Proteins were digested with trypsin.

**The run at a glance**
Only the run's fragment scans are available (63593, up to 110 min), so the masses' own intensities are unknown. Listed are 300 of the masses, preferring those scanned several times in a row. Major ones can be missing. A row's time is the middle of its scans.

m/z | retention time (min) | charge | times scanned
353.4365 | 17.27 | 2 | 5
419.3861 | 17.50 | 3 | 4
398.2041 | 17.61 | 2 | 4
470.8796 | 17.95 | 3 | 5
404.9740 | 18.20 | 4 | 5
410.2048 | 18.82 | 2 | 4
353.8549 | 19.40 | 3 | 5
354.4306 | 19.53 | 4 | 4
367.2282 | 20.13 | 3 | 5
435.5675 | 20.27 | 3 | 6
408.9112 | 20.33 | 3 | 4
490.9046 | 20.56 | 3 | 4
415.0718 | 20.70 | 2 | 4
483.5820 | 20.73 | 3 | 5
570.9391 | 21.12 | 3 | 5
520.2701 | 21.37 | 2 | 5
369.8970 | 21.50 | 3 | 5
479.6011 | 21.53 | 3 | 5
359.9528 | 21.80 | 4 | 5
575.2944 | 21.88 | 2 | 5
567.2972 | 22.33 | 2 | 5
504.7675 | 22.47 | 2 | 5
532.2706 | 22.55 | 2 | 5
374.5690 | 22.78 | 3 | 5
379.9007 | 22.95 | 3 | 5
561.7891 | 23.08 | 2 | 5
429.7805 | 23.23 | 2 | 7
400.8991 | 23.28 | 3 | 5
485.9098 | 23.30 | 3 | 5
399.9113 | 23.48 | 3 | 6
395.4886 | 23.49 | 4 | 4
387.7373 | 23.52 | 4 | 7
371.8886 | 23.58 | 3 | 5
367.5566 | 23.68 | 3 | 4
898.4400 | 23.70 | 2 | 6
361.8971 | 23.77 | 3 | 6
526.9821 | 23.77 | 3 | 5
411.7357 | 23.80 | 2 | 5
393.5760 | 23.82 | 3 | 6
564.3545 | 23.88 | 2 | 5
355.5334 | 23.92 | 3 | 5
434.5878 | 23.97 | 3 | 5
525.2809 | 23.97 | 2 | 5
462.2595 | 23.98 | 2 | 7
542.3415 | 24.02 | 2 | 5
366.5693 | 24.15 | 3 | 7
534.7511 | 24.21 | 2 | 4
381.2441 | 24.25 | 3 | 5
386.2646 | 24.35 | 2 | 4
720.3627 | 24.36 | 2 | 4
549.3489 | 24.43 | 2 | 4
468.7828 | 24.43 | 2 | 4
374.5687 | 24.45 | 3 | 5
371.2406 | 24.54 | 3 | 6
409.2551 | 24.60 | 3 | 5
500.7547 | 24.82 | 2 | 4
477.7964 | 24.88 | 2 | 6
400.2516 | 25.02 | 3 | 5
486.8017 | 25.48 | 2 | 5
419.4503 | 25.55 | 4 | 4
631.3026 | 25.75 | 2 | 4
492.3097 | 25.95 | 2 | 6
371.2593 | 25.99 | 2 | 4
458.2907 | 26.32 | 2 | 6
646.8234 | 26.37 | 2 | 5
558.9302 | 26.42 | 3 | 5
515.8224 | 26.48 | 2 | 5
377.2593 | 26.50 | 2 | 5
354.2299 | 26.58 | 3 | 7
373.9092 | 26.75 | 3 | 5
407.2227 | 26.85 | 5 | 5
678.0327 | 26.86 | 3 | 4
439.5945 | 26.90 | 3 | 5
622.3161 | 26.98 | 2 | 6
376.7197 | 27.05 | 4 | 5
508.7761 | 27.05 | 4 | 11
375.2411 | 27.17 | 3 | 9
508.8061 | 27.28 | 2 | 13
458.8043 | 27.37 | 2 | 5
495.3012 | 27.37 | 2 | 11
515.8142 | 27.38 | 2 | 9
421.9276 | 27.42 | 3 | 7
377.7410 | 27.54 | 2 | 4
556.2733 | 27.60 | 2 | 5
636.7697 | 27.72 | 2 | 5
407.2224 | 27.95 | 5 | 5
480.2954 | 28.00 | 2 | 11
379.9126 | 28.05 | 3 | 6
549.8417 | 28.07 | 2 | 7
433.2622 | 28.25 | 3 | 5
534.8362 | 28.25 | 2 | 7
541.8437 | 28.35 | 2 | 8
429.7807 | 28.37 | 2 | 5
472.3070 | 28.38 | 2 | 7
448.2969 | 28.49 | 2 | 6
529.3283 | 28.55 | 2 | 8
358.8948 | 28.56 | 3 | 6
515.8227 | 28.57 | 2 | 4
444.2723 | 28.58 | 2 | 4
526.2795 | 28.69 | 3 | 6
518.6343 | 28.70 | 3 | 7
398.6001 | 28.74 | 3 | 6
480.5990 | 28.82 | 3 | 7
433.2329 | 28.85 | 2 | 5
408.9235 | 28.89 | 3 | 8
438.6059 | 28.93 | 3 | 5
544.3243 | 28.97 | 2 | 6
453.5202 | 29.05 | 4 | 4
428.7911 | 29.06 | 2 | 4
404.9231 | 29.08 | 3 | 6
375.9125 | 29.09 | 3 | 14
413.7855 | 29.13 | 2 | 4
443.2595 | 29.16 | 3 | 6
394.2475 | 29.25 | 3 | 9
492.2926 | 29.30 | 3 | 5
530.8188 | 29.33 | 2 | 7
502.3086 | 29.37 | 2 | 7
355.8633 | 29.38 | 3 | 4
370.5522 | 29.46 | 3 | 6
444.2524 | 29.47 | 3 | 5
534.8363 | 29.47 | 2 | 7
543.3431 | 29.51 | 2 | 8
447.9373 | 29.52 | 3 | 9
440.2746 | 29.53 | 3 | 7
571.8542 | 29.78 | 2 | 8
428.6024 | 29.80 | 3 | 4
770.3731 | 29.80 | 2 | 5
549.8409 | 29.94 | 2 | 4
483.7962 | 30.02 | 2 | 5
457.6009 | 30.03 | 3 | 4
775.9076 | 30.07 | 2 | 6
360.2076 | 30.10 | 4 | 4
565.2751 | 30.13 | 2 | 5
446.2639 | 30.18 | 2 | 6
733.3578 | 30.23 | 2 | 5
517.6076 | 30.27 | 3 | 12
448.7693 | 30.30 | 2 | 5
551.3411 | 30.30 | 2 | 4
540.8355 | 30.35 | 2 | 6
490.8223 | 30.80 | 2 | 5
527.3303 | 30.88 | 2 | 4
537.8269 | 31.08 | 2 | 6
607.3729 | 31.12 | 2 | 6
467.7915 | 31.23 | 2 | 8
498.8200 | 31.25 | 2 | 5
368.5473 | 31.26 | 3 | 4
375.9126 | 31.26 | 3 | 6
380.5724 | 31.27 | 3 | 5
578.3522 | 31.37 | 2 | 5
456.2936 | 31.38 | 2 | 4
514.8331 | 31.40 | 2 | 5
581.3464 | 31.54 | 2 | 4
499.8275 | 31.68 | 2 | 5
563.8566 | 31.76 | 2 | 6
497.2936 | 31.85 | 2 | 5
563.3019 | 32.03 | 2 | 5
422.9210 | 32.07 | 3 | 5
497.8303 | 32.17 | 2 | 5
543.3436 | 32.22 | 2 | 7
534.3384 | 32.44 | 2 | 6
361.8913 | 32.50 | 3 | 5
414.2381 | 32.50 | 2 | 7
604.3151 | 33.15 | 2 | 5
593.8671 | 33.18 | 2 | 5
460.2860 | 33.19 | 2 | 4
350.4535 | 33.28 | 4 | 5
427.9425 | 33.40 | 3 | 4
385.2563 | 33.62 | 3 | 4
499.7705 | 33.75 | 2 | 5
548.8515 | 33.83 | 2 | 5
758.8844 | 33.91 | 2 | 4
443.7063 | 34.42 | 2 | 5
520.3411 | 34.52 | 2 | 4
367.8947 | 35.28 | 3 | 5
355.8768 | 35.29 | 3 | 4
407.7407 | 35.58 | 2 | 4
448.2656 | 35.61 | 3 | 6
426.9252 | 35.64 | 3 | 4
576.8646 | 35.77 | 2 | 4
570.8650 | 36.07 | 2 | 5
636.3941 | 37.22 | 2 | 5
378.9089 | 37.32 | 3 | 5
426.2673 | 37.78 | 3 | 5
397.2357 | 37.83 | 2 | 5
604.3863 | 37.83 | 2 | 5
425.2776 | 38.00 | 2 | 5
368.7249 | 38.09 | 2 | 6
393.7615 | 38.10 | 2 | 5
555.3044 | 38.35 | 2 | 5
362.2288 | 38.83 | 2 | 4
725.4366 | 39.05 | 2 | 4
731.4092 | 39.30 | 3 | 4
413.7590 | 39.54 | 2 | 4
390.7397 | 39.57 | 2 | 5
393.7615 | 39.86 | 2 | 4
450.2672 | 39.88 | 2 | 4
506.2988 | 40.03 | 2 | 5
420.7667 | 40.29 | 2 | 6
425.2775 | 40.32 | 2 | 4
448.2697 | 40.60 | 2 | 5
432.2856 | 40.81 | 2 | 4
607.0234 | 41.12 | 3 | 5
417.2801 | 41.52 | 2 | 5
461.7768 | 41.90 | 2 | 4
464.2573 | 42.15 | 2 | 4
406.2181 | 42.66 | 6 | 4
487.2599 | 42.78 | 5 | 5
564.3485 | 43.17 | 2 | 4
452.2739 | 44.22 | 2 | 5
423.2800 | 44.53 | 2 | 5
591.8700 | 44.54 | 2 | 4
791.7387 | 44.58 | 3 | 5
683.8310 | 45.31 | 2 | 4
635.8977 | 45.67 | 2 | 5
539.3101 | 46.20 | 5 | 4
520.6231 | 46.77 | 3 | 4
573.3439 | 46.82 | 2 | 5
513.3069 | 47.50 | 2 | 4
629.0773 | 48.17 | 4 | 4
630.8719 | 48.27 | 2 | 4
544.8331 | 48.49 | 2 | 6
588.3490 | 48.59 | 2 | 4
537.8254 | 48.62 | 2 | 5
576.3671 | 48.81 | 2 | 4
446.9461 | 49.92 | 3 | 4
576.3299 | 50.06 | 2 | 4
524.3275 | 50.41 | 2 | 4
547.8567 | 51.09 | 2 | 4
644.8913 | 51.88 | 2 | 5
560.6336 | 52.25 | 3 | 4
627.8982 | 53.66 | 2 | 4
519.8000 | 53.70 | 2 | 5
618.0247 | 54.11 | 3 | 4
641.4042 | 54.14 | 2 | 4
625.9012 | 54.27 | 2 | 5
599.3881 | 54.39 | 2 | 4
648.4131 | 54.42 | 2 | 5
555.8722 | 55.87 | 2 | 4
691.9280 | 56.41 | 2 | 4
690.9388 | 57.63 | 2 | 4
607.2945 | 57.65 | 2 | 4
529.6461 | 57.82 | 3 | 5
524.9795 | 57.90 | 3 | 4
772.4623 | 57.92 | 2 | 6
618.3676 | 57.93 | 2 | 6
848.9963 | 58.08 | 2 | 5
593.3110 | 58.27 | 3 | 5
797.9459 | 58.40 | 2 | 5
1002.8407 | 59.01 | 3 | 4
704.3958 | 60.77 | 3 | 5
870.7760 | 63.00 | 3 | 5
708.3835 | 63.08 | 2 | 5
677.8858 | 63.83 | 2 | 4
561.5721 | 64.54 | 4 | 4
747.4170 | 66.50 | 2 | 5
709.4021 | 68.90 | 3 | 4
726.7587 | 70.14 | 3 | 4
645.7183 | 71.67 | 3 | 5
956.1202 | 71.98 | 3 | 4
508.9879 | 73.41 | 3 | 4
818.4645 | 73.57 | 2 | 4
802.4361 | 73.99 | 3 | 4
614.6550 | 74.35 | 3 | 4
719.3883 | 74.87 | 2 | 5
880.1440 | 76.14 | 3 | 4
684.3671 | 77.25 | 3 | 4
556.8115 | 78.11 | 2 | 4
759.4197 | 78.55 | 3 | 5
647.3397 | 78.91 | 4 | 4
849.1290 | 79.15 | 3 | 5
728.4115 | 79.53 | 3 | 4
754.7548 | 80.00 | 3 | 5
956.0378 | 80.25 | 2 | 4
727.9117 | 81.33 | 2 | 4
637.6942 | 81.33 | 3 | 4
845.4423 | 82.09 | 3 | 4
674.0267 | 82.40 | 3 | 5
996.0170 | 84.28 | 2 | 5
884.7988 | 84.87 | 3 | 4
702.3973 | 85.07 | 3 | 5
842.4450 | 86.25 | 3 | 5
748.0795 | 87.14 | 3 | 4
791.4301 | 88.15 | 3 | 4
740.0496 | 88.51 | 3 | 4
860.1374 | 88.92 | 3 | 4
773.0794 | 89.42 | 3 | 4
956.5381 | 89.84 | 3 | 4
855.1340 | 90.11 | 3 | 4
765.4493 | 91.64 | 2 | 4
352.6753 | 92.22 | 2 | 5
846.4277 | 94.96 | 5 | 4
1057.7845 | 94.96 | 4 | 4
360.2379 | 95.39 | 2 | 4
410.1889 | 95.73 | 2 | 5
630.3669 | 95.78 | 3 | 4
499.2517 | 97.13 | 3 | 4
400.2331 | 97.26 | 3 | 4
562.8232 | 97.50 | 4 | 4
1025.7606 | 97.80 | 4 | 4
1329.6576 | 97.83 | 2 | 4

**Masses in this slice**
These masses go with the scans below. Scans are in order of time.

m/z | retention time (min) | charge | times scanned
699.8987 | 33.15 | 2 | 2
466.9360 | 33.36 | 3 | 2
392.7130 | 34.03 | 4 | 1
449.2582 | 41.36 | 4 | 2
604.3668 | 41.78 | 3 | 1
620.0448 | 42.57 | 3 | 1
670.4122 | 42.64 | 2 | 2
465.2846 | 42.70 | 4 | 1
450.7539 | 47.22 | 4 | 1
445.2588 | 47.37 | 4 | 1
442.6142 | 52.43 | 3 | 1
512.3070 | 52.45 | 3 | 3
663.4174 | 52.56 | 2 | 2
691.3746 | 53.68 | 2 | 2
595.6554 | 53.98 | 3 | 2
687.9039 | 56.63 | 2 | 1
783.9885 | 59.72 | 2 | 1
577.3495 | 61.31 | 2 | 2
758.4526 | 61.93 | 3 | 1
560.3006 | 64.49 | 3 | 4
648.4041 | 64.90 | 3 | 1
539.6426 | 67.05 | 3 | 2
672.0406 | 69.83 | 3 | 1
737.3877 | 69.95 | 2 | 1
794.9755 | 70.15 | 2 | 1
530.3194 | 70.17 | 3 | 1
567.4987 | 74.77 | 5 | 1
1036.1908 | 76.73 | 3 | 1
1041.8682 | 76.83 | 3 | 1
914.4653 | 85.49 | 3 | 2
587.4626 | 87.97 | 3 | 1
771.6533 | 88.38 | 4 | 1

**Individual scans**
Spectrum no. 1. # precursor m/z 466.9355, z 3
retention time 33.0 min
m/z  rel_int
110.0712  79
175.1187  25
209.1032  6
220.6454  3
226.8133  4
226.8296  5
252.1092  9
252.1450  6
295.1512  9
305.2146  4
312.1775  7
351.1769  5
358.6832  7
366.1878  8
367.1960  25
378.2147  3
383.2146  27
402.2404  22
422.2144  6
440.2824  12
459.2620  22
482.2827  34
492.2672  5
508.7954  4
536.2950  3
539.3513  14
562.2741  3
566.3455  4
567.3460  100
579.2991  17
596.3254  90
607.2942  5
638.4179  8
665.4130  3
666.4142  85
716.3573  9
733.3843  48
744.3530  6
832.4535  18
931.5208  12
Interpreted peaks:
y1	175.1187
y2	312.1775
y3	383.2146
y4	482.2827
y5	596.3254
y6	733.3843
y6^2	367.1960
y7	832.4535
y8	931.5208
b2	567.3460
b3	666.4142
b4^2	402.2404
b5^2	459.2620
b6^2	508.7954
y2-NH3	295.1512
y3-NH3	366.1878
y5-NH3	579.2991
y6-NH3	716.3573
y6-NH3^2	358.6832
a1	440.2824
a2	539.3513
a3	638.4179
int. AH	209.1032
int. HN	252.1092
int. VHN	351.1769
int. HNVA	422.2144
imm. H	110.0712
cleaved tag	305.2146
Possible identities:
  [+304.2071]-YVVHNVAHR [99%]

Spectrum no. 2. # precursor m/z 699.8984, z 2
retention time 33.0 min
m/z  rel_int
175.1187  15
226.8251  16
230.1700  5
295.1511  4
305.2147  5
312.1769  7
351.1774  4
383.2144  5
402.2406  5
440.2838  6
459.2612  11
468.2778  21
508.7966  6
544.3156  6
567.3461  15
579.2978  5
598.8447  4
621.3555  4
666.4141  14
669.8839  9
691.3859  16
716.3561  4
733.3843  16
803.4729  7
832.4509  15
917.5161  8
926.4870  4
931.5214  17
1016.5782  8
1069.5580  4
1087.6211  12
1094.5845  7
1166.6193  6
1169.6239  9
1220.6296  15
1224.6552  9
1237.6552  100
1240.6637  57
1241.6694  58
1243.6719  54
The same neutral mass as scan 1, at another charge and at about the same time. The peaks in common include that scan's b5^2, b6^2, y1, y2, y3, y6, y7 and y8.
Interpreted peaks:
y1	175.1187
y2	312.1769
y3	383.2144
y6	733.3843
y7	832.4509
y8	931.5214
b1	468.2778
b2	567.3461
b3	666.4141
b4	803.4729
b4^2	402.2406
b5	917.5161
b5^2	459.2612
b6	1016.5782
b6^2	508.7966
b7	1087.6211
b7^2	544.3156
y2-NH3	295.1511
y5-NH3	579.2978
y6-NH3	716.3561
a1	440.2838
parent-NH3^2	691.3859
int. VHN	351.1774
cleaved tag	305.2147
Possible identities:
  [+304.2071]-YVVHNVAHR [99%]

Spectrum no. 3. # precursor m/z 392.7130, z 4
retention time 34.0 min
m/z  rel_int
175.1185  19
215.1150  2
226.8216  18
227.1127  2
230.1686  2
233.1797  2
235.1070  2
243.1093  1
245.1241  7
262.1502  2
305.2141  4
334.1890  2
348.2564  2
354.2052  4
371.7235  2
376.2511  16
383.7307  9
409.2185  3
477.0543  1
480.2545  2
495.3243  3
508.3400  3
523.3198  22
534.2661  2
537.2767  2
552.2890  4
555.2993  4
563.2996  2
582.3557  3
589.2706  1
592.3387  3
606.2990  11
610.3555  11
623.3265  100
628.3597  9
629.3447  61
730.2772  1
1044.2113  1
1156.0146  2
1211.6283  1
Interpreted peaks: no assignments
Possible identities: not identified

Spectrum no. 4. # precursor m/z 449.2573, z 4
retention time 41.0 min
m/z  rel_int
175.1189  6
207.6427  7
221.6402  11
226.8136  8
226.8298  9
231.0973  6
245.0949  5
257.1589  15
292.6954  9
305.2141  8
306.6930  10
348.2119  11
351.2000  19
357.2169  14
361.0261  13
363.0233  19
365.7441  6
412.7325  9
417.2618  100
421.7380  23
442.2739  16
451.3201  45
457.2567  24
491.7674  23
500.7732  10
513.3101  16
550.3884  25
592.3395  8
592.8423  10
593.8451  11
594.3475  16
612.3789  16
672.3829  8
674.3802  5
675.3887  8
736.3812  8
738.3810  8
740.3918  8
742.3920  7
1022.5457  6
Interpreted peaks:
y1	451.3201
y2	550.3884
b1	442.2739
b1^2	221.6402
b2	513.3101
b2^2	257.1589
b3	612.3789
b3^2	306.6930
b4^2	357.2169
b5^2	421.7380
b6^2	457.2567
b7^2	500.7732
b4-H2O^2	348.2119
b5-H2O^2	412.7325
b7-H2O^2	491.7674
int. TE	231.0973
int. PM[+15.9949]	245.0949
cleaved tag	305.2141
Possible identities:
  [+304.2071]-HAVTEASPM[+15.9949]VK[+304.2071] [99%]

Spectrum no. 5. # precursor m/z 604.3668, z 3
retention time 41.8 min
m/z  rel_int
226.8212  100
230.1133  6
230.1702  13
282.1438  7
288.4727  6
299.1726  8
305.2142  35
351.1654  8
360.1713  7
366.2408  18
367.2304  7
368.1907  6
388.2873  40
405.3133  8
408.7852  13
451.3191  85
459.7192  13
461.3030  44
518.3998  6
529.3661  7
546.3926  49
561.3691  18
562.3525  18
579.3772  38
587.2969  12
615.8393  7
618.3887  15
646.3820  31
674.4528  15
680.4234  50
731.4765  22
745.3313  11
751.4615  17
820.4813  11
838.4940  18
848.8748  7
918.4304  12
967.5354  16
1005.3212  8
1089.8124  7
Interpreted peaks:
y1	451.3191
y2	579.3772
y3	680.4234
y4	751.4615
y5	838.4940
y6	967.5354
b2	546.3926
b3	674.4528
b4	731.4765
b4^2	366.2408
y2-H2O	561.3691
y2-NH3	562.3525
y4-H2O^2	367.2304
y5-H2O	820.4813
b2-NH3	529.3661
a2	518.3998
int. TQ	230.1133
int. QGI	299.1726
int. K[+304.2071]QG	618.3887
cleaved tag	305.2142
Possible identities:
  LK[+304.2071]QGIESATQK[+304.2071] [99%]

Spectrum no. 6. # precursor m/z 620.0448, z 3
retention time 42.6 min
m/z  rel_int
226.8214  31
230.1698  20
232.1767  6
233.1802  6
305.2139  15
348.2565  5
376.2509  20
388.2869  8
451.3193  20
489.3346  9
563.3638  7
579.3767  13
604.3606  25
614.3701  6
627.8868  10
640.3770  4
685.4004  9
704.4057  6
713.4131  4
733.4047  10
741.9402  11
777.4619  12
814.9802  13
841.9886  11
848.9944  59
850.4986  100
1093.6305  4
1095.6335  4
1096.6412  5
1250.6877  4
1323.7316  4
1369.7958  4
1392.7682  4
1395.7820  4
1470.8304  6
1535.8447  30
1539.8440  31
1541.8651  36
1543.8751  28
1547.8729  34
Interpreted peaks:
y1	451.3193
y2	579.3767
y4^2	563.3638
y5^2	627.8868
y6	1369.7958
y6^2	685.4004
y7^2	741.9402
b1	376.2509
b2	489.3346
b3	604.3606
b4	733.4047
b6^2	640.3770
b7^2	704.4057
a1	348.2565
parent-NH3^3	614.3701
cleaved tag	305.2139
Possible identities:
  [+304.2071]-AIDENK[+304.2071]QK[+304.2071] [99%]

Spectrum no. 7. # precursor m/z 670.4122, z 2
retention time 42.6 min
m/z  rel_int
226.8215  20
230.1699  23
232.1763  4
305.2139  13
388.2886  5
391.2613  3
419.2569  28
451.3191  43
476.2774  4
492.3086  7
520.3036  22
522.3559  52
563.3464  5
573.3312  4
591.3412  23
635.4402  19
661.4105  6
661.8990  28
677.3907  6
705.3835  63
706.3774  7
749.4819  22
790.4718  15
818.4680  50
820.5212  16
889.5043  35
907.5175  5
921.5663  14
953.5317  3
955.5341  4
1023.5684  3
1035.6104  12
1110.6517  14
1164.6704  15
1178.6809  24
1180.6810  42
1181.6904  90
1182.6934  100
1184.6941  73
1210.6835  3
Interpreted peaks:
y1	451.3191
y2	522.3559
y3	635.4402
y4	749.4819
y5	820.5212
y6	921.5663
b1	419.2569
b2	520.3036
b3	591.3412
b4	705.3835
b5	818.4680
b6	889.5043
b3-H2O	573.3312
a1	391.2613
a2	492.3086
a3	563.3464
a4	677.3907
a5	790.4718
parent-H2O^2	661.4105
parent-NH3^2	661.8990
cleaved tag	305.2139
Possible identities:
  [+304.2071]-NTANIAK[+304.2071] [99%]

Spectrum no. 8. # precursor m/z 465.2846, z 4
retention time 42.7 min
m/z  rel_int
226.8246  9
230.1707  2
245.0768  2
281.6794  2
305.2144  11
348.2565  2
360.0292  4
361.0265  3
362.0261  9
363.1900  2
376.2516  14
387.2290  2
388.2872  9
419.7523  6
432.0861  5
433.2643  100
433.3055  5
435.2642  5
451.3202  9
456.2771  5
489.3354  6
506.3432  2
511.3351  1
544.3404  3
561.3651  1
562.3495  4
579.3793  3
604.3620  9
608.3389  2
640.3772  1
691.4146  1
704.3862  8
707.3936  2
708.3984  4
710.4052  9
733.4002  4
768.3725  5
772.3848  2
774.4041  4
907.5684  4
The same neutral mass as scan 6, in a different charge state and at about the same time. The peaks in common include that scan's b1, b2, b3, b4, b6^2, y1 and y2.
Interpreted peaks:
y1	451.3202
y2	579.3793
y3^2	506.3432
b1	376.2516
b2	489.3354
b3	604.3620
b4	733.4002
b6^2	640.3772
y1-H2O	433.3055
y2-H2O	561.3651
y2-NH3	562.3495
y2-NH3^2	281.6794
a1	348.2565
cleaved tag	305.2144
Possible identities:
  [+304.2071]-AIDENK[+304.2071]QK[+304.2071] [99%]

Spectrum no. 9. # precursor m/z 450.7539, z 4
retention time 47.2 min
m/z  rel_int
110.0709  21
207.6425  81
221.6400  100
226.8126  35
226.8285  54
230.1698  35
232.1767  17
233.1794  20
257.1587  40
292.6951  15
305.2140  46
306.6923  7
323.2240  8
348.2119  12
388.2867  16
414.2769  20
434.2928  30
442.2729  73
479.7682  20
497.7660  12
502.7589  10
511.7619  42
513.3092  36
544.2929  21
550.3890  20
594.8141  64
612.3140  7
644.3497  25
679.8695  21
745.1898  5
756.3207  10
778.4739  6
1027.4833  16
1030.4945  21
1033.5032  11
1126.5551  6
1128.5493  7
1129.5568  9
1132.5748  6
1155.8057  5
Compared with scan 4, the neutral mass is about 5.99 Da heavier. Recurring here: scan 4's b1, b1^2, b2, b2^2, b3^2 and y2.
Interpreted peaks:
y2	550.3890
y4	778.4739
y7^2	544.2929
y8^2	594.8141
y9^2	644.3497
y10^2	679.8695
b1	442.2729
b1^2	221.6400
b2	513.3092
b2^2	257.1587
b3^2	306.6923
b7^2	511.7619
y1-NH3	434.2928
b4-H2O^2	348.2119
b7-H2O^2	502.7589
a1	414.2769
imm. H	110.0709
cleaved tag	305.2140
Possible identities:
  [+304.2071]-HAVTEASPMVK[+304.2071] plus a sodium ion in place of a proton (+21.982 Da), site not determined [90%]

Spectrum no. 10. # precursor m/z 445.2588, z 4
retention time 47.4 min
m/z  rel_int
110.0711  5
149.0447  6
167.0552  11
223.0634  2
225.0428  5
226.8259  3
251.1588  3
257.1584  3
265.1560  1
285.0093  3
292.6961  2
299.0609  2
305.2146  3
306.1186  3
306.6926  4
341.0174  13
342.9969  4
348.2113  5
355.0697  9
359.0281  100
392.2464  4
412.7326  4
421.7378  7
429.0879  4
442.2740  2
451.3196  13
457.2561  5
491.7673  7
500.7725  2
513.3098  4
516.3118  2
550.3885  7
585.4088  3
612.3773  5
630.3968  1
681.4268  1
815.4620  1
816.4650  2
Compared with scan 4, this peptide measures about 15.99 Da lighter. Recurring here: that scan's b2^2, b3, b3^2, b5^2, b6^2, b7^2, y1 and y2.
Interpreted peaks:
y1	451.3196
y2	550.3885
y3	681.4268
b1	442.2740
b2	513.3098
b2^2	257.1584
b3	612.3773
b3^2	306.6926
b5^2	421.7378
b6^2	457.2561
b7^2	500.7725
b4-H2O^2	348.2113
b5-H2O^2	412.7326
b7-H2O^2	491.7673
imm. H	110.0711
cleaved tag	305.2146
Possible identities:
  [+304.2071]-HAVTEASPMVK[+304.2071] [99%]

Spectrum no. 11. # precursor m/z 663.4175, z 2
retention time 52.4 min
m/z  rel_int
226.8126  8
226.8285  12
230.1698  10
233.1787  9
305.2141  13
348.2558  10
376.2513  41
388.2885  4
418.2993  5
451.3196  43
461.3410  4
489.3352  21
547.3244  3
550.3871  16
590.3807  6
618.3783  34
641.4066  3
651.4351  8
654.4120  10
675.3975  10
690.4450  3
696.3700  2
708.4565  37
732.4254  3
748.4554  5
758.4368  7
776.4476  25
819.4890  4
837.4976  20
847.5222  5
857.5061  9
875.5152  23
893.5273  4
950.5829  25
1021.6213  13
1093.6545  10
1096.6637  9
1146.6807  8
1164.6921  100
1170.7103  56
Interpreted peaks:
y1	451.3196
y2	550.3871
y3	651.4351
y4	708.4565
y5	837.4976
y6	950.5829
b1	376.2513
b2	489.3352
b3	618.3783
b4	675.3975
b5	776.4476
b6	875.5152
y4-H2O	690.4450
y5-H2O	819.4890
b5-H2O	758.4368
b6-H2O	857.5061
a1	348.2558
a2	461.3410
a3	590.3807
a5	748.4554
a6	847.5222
parent-H2O^2	654.4120
cleaved tag	305.2141
Possible identities:
  [+304.2071]-ALEGTVK[+304.2071] [99%]

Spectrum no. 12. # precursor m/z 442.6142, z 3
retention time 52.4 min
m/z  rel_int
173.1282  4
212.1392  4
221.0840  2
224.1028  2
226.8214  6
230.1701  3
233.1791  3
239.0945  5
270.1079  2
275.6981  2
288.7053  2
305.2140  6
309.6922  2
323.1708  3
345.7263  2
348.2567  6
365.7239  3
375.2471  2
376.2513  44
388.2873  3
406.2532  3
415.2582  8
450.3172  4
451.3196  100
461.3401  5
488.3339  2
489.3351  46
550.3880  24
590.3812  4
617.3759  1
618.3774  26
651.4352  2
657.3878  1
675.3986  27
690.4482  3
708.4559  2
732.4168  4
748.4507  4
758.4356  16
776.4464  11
Same neutral mass as scan 11, at another charge and at about the same time. Recurring here: that scan's b2, b3, b4, b5, y1, y2, y3 and y4.
Interpreted peaks:
y1	451.3196
y2	550.3880
y2^2	275.6981
y3	651.4352
y4	708.4559
b1	376.2513
b2	489.3351
b3	618.3774
b4	675.3986
b5	776.4464
y4-H2O	690.4482
y4-H2O^2	345.7263
b4-H2O	657.3878
b5-H2O	758.4356
a1	348.2567
a2	461.3401
a3	590.3812
a5	748.4507
cleaved tag	305.2140
Possible identities:
  [+304.2071]-ALEGTVK[+304.2071] [99%]

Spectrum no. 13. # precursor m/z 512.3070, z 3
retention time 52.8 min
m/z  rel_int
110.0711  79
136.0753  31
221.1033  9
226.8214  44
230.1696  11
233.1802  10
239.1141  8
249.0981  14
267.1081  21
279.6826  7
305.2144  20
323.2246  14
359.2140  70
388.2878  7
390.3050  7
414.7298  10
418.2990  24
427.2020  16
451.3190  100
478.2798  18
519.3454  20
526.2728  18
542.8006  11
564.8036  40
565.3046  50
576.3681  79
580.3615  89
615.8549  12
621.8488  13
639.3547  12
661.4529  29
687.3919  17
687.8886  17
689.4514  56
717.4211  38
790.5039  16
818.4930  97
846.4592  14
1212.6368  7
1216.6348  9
Interpreted peaks:
y1	451.3190
y2	580.3615
y3	717.4211
y3^2	359.2140
y4	846.4592
b1	418.2990
b2	519.3454
b3	576.3681
b4	689.4514
b5	818.4930
b6^2	478.2798
b7^2	542.8006
y4-H2O^2	414.7298
a1	390.3050
a4	661.4529
a5	790.5039
int. EH-CO	239.1141
int. EH-H2O	249.0981
int. EH	267.1081
imm. H	110.0711
cleaved tag	305.2144
Possible identities:
  [+304.2071]-LTGLEHEK[+304.2071] [99%]

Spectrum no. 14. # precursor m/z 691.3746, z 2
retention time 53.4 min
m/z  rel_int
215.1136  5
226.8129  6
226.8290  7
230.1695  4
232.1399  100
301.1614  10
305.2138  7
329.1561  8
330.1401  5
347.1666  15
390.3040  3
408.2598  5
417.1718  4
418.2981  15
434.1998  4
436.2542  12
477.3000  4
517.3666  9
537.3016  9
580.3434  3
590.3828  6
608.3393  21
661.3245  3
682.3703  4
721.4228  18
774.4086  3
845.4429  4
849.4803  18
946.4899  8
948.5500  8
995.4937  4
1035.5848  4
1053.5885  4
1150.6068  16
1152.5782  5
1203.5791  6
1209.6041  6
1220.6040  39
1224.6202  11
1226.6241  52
Interpreted peaks:
y2	232.1399
y3	347.1666
y4	434.1998
y6	661.3245
y7	774.4086
y8	845.4429
y9	946.4899
b1	436.2542
b2	537.3016
b3	608.3393
b4	721.4228
b5	849.4803
b6	948.5500
b7	1035.5848
b8	1150.6068
y2-NH3	215.1136
y3-H2O	329.1561
y3-NH3	330.1401
y4-NH3	417.1718
a1	408.2598
a3	580.3434
parent-H2O^2	682.3703
cleaved tag	305.2138
Possible identities:
  [+304.2071]-MTALQVSN[+0.9840]GR [99%]

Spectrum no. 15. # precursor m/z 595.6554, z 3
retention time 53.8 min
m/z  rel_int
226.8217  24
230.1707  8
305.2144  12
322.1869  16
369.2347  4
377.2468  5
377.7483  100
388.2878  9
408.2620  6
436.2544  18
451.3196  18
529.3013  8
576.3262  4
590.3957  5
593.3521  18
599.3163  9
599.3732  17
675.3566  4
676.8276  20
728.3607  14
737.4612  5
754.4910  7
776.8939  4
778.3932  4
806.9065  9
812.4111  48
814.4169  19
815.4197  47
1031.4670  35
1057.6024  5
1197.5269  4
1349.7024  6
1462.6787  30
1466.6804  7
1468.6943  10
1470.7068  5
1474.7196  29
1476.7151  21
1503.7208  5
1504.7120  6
Interpreted peaks:
y1	451.3196
y3	754.4910
y3^2	377.7483
y6	1057.6024
y6^2	529.3013
y8	1349.7024
y8^2	675.3566
b1	436.2544
b2	599.3163
b3	728.3607
b6	1031.4670
y2-NH3	590.3957
y3-NH3	737.4612
y3-NH3^2	369.2347
a1	408.2620
cleaved tag	305.2144
Possible identities:
  [+304.2071]-MYETSDFRK[+304.2071] [99%]

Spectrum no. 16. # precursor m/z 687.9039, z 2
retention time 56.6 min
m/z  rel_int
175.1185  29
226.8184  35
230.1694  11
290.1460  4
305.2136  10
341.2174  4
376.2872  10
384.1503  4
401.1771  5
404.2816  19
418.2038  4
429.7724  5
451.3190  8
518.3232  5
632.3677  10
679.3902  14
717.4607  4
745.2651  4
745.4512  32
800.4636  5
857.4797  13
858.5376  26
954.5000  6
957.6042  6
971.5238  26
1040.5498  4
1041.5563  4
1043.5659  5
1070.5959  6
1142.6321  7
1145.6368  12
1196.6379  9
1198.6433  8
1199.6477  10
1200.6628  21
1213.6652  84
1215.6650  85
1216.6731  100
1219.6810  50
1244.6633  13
Interpreted peaks:
y1	175.1185
y2	290.1460
y3	418.2038
y7	800.4636
y8	857.4797
y9	971.5238
b1	404.2816
b2	518.3232
b4	632.3677
b5	745.4512
b6	858.5376
b7	957.6042
y3-NH3	401.1771
y9-NH3	954.5000
a1	376.2872
a5	717.4607
parent-NH3^2	679.3902
int. LVQ	341.2174
cleaved tag	305.2136
Possible identities:
  [+304.2071]-VNGGLLVQDR [99%]

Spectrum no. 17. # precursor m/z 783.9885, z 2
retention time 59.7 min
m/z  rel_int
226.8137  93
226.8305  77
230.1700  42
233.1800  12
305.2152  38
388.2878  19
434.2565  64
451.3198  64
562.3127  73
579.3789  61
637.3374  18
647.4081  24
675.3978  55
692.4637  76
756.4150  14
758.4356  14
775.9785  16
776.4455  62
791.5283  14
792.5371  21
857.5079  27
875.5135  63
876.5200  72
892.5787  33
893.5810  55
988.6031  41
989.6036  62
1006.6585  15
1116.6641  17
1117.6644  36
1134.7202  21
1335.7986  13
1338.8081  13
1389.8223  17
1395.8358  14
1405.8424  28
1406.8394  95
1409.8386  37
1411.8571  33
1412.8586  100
Interpreted peaks:
y1	451.3198
y2	579.3789
y3	692.4637
y4	791.5283
y5	892.5787
b1	434.2565
b2	562.3127
b3	675.3978
b4	776.4455
b5	875.5135
b6	988.6031
b7	1116.6641
b4-H2O	758.4356
b5-H2O	857.5079
a3	647.4081
cleaved tag	305.2152
Possible identities:
  [+304.2071]-EQITVIQK[+304.2071] [99%]

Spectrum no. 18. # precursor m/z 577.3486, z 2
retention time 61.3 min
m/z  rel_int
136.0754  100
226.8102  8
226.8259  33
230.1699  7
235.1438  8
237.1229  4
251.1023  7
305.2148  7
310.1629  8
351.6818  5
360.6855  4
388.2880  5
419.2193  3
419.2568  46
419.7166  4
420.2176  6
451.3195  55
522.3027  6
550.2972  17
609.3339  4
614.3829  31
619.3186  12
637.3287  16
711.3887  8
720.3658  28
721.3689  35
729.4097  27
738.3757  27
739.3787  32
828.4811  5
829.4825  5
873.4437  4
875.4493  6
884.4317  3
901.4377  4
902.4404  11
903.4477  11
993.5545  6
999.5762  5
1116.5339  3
Interpreted peaks: no assignments
Possible identities: no confident match
Part of the spectrum fits: [+304.2071]-NMSTYVDYK[+304.2071] [z=3] - y1 451.3195, b2 550.2972, y2 614.3829, b3 637.3287, y3 729.4097, b4 738.3757, y4 828.4811, b5 901.4377

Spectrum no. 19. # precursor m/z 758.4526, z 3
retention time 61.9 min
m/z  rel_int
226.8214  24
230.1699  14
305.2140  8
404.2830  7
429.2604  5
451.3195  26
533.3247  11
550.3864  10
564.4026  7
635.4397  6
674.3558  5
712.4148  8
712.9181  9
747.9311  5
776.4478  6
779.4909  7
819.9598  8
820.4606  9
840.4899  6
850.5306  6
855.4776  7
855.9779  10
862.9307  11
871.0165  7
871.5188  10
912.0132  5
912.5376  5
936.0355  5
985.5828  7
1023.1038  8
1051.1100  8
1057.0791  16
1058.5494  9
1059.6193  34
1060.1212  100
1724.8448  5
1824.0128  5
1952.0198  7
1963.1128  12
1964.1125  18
Interpreted peaks:
y1	451.3195
y2	564.4026
y3	635.4397
y5	779.4909
y6	850.5306
y15^2	871.0165
b1	404.2830
b2	533.3247
b5^2	429.2604
b11^2	712.4148
b12^2	747.9311
b13^2	776.4478
b14^2	819.9598
b15^2	855.4776
b16^2	912.0132
b5-NH3	840.4899
cleaved tag	305.2140
b11^2 13C	712.9181
b14^2 13C	820.4606
b15^2 13C	855.9779
y15^2 13C	871.5188
Possible identities:
  [+304.2071]-VEPARPVAAVEAGSALK[+304.2071] [99%]

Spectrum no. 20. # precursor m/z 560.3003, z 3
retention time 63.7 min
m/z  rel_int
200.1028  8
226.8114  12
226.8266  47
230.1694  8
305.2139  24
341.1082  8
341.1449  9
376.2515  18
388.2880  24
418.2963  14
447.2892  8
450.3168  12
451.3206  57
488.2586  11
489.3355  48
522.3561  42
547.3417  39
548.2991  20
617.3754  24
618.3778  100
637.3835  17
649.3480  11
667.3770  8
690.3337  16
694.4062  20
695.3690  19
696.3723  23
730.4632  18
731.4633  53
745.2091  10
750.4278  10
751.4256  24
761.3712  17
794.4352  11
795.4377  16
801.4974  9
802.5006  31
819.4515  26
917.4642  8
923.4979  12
Interpreted peaks:
y5	488.2586
y7	690.3337
y8	761.3712
y10	917.4642
b4	649.3480
b6	819.4515
cleaved tag	305.2139
Possible identities:
  [+304.2071]-DGTALGVAMANAAGR [90%]
Probably mixed in: [+304.2071]-LEALAQGGDAK[+304.2071] [z=3] - y1 451.3206, y2 522.3561, b2 547.3417, b3 618.3778, y3 637.3835, y4 694.4062, b4 731.4633, y5 751.4256, b5 802.5006

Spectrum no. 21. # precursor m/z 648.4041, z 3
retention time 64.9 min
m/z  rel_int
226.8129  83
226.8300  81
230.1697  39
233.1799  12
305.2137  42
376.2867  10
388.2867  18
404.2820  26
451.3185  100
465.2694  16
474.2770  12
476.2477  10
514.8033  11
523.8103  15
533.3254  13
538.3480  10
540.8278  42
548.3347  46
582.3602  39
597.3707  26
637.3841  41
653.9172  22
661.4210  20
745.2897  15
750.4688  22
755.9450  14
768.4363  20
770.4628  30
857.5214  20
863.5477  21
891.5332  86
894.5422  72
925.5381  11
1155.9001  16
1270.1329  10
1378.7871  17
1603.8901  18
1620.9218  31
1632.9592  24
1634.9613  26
Interpreted peaks:
y1	451.3185
y3	637.3841
y4	750.4688
y5	863.5477
y8^2	770.4628
b1	404.2820
b2	533.3254
b4^2	540.8278
b5^2	597.3707
b6^2	653.9172
a1	376.2867
int. K[+304.2071]DL	661.4210
cleaved tag	305.2137
Possible identities:
  [+304.2071]-VEK[+304.2071]DLLGEK[+304.2071] [99%]

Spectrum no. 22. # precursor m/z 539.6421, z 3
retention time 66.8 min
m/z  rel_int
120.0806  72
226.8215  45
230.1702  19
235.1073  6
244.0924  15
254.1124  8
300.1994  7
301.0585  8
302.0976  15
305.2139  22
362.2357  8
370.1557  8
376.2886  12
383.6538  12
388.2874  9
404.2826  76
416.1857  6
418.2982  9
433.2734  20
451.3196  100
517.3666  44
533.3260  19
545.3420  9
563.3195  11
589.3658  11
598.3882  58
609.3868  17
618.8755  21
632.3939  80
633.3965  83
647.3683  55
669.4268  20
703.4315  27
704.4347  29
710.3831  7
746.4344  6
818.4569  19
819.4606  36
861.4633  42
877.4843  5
Interpreted peaks:
y1	451.3196
y3	609.3868
b1	418.2982
b2	533.3260
b3	647.3683
b4	746.4344
b5	861.4633
imm. F	120.0806
cleaved tag	305.2139
Possible identities:
  [+304.2071]-LDNVDFASK[+304.2071] [99%]
Probably mixed in: [+304.2071]-VIDADQAFK[+304.2071] [z=3] - b2 517.3666, y2 598.3882, b3 632.3939, y3 669.4268, b4 703.4315, b5 818.4569

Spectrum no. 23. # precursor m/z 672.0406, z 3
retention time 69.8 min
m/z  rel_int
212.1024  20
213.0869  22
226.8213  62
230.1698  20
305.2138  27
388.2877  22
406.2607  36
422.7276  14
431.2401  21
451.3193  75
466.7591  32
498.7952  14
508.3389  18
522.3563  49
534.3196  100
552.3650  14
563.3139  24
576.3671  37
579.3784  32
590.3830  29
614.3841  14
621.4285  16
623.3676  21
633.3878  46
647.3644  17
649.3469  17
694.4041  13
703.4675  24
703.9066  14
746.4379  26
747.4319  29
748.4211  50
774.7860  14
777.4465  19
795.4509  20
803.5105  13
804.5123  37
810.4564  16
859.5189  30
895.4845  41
Interpreted peaks:
y1	451.3193
y2	522.3563
y3	579.3784
y5	795.4509
b3	649.3469
b4	748.4211
b5	895.4845
y5-H2O	777.4465
a1	406.2607
a2	534.3196
cleaved tag	305.2138
Possible identities:
  [+304.2071]-EQSVFPNLSEGAK[+304.2071] [99%]

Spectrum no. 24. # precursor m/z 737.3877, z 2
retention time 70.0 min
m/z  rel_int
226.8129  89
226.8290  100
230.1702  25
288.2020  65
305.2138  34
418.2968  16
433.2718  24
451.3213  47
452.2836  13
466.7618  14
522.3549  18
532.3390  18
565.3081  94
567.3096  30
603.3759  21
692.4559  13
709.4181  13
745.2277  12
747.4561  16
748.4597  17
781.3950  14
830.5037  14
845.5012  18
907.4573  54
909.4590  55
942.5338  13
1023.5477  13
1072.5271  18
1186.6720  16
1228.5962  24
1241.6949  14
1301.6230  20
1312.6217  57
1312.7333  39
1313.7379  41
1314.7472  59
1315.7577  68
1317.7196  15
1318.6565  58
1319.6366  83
Interpreted peaks:
y4	565.3081
y7	907.4573
b1	452.2836
b2	567.3096
b5	909.4590
b6	1072.5271
cleaved tag	305.2138
Possible identities:
  [+304.2071]-FDLNDYVQR [95%]

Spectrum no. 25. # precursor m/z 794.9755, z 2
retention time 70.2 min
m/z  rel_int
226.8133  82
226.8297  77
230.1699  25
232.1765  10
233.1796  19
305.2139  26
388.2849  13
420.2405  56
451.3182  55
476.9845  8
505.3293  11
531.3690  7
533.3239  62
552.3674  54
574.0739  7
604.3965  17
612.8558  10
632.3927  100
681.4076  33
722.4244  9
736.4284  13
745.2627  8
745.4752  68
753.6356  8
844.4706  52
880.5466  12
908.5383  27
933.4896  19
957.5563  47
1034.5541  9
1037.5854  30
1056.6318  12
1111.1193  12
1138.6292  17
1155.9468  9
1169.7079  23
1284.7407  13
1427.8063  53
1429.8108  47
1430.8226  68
Interpreted peaks:
y1	451.3182
y2	552.3674
y3	681.4076
y4	844.4706
y5	957.5563
y6	1056.6318
y7	1169.7079
b1	420.2405
b2	533.3239
b3	632.3927
b4	745.4752
b5	908.5383
b6	1037.5854
b7	1138.6292
a2	505.3293
a3	604.3965
a5	880.5466
cleaved tag	305.2139
Possible identities:
  [+304.2071]-DLVLYETK[+304.2071] [99%]

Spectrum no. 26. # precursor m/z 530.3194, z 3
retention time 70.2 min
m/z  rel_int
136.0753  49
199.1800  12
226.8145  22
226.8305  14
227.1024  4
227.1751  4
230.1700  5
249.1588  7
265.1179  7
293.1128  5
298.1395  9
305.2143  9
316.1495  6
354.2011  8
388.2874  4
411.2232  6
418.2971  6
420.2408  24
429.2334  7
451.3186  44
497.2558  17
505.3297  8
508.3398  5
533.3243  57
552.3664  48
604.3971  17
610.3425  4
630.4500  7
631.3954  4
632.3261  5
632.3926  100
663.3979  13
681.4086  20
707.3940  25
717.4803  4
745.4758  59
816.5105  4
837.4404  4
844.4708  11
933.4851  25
The same neutral mass as scan 25, at another charge and at about the same time. Recurring here: scan 25's b1, b2, b3, b4, y1, y2, y3 and y4.
Interpreted peaks:
y1	451.3186
y2	552.3664
y3	681.4086
y4	844.4708
b1	420.2408
b2	533.3243
b3	632.3926
b4	745.4758
y3-H2O	663.3979
a2	505.3297
a3	604.3971
a4	717.4803
int. YE-CO	265.1179
int. YE	293.1128
imm. Y	136.0753
cleaved tag	305.2143
Possible identities:
  [+304.2071]-DLVLYETK[+304.2071] [99%]

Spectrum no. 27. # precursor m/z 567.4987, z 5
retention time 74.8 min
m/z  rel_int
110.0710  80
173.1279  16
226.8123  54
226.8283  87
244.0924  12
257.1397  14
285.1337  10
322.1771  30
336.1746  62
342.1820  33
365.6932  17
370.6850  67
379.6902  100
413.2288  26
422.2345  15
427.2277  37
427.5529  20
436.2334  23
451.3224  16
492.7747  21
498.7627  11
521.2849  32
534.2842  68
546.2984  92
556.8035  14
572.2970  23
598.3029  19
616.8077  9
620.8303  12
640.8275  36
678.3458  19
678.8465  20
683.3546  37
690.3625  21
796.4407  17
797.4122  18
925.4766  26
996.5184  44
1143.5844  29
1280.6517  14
Interpreted peaks:
y5	546.2984
y6	683.3546
y6^2	342.1820
y7	796.4407
y8	925.4766
y9	996.5184
y9^2	498.7627
y10	1143.5844
y10^2	572.2970
y11	1280.6517
y11^2	640.8275
y11^3	427.5529
y12^2	690.3625
y14^2	797.4122
y16^3	598.3029
b3	534.2842
b4^2	336.1746
b5^2	379.6902
b6^2	436.2334
b7^2	492.7747
b8^2	521.2849
b9^2	556.8035
b10^2	620.8303
b11^2	678.3458
b5-H2O^2	370.6850
b6-H2O^2	427.2277
int. QD	244.0924
int. HF-CO	257.1397
int. HF	285.1337
imm. H	110.0710
b11^2 13C	678.8465
Possible identities:
  [+304.2071]-GGDHSILGAQDVVHFAELHGLNSR [99%]

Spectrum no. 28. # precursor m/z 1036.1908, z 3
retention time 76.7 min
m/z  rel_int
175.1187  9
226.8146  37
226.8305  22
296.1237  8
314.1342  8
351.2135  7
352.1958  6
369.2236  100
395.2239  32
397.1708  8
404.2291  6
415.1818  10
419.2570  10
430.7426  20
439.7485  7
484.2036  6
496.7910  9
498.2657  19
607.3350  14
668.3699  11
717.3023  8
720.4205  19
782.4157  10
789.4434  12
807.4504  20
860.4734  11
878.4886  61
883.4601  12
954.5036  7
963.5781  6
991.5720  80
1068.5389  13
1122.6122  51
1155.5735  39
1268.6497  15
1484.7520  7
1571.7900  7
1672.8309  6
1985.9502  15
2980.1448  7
Interpreted peaks:
y1	175.1187
y3	369.2236
y4	498.2657
y6	668.3699
y7	782.4157
y8	883.4601
y9	954.5036
y10	1068.5389
y11	1155.5735
y12	1268.6497
b1	419.2570
b3	607.3350
b4	720.4205
b5	807.4504
b6	878.4886
b7	991.5720
b8	1122.6122
y3-H2O	351.2135
y3-NH3	352.1958
b5-H2O	789.4434
b6-H2O	860.4734
a7	963.5781
int. PSE-H2O	296.1237
int. PSE	314.1342
int. PSET	415.1818
Possible identities:
  [+304.2071]-NSTLSALMPSETSSQISNATNGIEPPR [99%]

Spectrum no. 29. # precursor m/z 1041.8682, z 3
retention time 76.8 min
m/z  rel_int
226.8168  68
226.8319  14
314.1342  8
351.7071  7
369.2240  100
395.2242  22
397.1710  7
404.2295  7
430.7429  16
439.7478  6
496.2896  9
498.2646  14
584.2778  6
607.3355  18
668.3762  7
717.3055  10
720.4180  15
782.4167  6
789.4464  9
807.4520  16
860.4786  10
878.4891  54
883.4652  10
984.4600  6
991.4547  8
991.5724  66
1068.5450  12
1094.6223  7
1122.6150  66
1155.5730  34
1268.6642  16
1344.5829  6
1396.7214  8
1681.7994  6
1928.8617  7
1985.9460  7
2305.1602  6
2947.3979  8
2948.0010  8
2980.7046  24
Interpreted peaks:
y3	369.2240
y4	498.2646
y6	668.3762
y7	782.4167
y8	883.4652
y10	1068.5450
y11	1155.5730
y12	1268.6642
y13	1396.7214
b3	607.3355
b4	720.4180
b5	807.4520
b6	878.4891
b7	991.5724
b8	1122.6150
b5-H2O	789.4464
b6-H2O	860.4786
a8	1094.6223
Possible identities:
  [+304.2071]-NSTLSALMP[+15.9949]SETSSQISNATNGIEPPR with an M+1 precursor [80%]
  [+304.2071]-NSTLSALM[+15.9949]PSETSSQISNATNGIEPPR with an M+1 precursor [10%]

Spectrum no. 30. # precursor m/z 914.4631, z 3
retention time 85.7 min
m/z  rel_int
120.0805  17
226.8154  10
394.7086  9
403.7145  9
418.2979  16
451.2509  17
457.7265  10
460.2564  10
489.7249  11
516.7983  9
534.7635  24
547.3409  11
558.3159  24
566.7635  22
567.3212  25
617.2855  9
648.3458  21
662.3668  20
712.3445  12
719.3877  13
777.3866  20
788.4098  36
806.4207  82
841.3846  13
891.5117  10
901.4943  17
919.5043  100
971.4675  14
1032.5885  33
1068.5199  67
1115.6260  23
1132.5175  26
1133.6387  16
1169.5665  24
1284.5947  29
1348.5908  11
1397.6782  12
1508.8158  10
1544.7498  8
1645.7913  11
Interpreted peaks:
y6	712.3445
y7	841.3846
y8^2	489.7249
y10	1132.5175
y10^2	566.7635
y11^2	617.2855
y12	1348.5908
b1	418.2979
b2	547.3409
b3	662.3668
b4	719.3877
b5	806.4207
b6	919.5043
b7	1032.5885
b8	1133.6387
b11	1508.8158
y6-CH4SO	648.3458
y7-CH4SO	777.3866
y8-CH4SO^2	457.7265
y9-CH4SO	971.4675
y10-CH4SO	1068.5199
y10-CH4SO^2	534.7635
y11-CH4SO	1169.5665
y12-CH4SO	1284.5947
y13-CH4SO	1397.6782
y14-CH4SO	1544.7498
y15-CH4SO	1645.7913
b5-H2O	788.4098
b6-H2O	901.4943
b8-H2O	1115.6260
a6	891.5117
imm. F	120.0805
Possible identities:
  [+304.2071]-IEDGSLITFLDTPGHEAFTAM[+15.9949]R [65%]
  [+304.2071]-LEDGSLITFLDTPGHEAFTAM[+15.9949]R [35%]

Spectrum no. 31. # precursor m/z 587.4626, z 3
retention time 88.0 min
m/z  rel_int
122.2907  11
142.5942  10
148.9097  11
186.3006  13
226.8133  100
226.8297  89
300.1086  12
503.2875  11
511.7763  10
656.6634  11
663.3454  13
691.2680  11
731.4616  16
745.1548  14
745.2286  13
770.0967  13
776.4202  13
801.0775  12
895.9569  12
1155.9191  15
Interpreted peaks: no assignments
Possible identities: unknown

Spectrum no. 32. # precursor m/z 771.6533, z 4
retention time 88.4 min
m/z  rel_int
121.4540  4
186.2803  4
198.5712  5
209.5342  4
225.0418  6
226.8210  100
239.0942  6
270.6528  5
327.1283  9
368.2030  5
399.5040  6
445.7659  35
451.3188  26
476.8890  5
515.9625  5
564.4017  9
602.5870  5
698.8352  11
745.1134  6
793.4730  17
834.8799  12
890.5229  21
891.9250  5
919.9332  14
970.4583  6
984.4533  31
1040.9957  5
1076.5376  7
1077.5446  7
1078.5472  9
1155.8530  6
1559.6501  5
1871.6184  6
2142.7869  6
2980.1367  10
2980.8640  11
Interpreted peaks:
y1	451.3188
y2	564.4017
y5	793.4730
y6	890.5229
y6^2	445.7659
b12^2	834.8799
b14^2	919.9332
b15^2	984.4533
b16^2	1040.9957
int. PGGD	327.1283
Possible identities:
  [+304.2071]-EAFTDGWFHTGDIGEILPGGDLK[+304.2071] [90%]

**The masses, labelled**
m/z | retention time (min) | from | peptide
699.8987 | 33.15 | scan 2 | [+304.2071]-YVVHNVAHR
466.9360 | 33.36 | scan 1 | [+304.2071]-YVVHNVAHR
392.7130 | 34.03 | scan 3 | unknown
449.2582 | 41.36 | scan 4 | [+304.2071]-HAVTEASPM[+15.9949]VK[+304.2071]
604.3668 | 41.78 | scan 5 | LK[+304.2071]QGIESATQK[+304.2071]
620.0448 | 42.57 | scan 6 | [+304.2071]-AIDENK[+304.2071]QK[+304.2071]
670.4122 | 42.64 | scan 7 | [+304.2071]-NTANIAK[+304.2071]
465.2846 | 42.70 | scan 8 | [+304.2071]-AIDENK[+304.2071]QK[+304.2071]
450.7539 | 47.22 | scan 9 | [+304.2071]-HAVTEASPMVK[+304.2071] and a sodium ion in place of a proton (+21.982 Da), position not fixed by the fragments
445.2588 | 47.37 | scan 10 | [+304.2071]-HAVTEASPMVK[+304.2071]
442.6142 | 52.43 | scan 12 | [+304.2071]-ALEGTVK[+304.2071]
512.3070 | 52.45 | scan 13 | [+304.2071]-LTGLEHEK[+304.2071]
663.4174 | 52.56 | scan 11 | [+304.2071]-ALEGTVK[+304.2071]
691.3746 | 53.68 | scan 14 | [+304.2071]-MTALQVSN[+0.9840]GR
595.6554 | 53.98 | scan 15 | [+304.2071]-MYETSDFRK[+304.2071]
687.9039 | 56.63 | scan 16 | [+304.2071]-VNGGLLVQDR
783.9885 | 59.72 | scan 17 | [+304.2071]-EQITVIQK[+304.2071]
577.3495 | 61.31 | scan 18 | unknown
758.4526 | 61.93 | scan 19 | [+304.2071]-VEPARPVAAVEAGSALK[+304.2071]
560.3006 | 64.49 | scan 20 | [+304.2071]-DGTALGVAMANAAGR
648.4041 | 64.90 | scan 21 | [+304.2071]-VEK[+304.2071]DLLGEK[+304.2071]
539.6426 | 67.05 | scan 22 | [+304.2071]-LDNVDFASK[+304.2071]
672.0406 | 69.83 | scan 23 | [+304.2071]-EQSVFPNLSEGAK[+304.2071]
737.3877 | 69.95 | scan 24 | [+304.2071]-FDLNDYVQR
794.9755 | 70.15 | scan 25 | [+304.2071]-DLVLYETK[+304.2071]
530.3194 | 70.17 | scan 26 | [+304.2071]-DLVLYETK[+304.2071]
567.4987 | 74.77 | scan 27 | [+304.2071]-GGDHSILGAQDVVHFAELHGLNSR
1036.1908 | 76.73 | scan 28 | [+304.2071]-NSTLSALMPSETSSQISNATNGIEPPR
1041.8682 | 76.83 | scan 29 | [+304.2071]-NSTLSALMP[+15.9949]SETSSQISNATNGIEPPR with an M+1 precursor (site uncertain)
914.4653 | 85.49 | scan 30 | [+304.2071]-IEDGSLITFLDTPGHEAFTAM[+15.9949]R (I or L uncertain)
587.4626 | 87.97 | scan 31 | unknown
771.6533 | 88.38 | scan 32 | [+304.2071]-EAFTDGWFHTGDIGEILPGGDLK[+304.2071]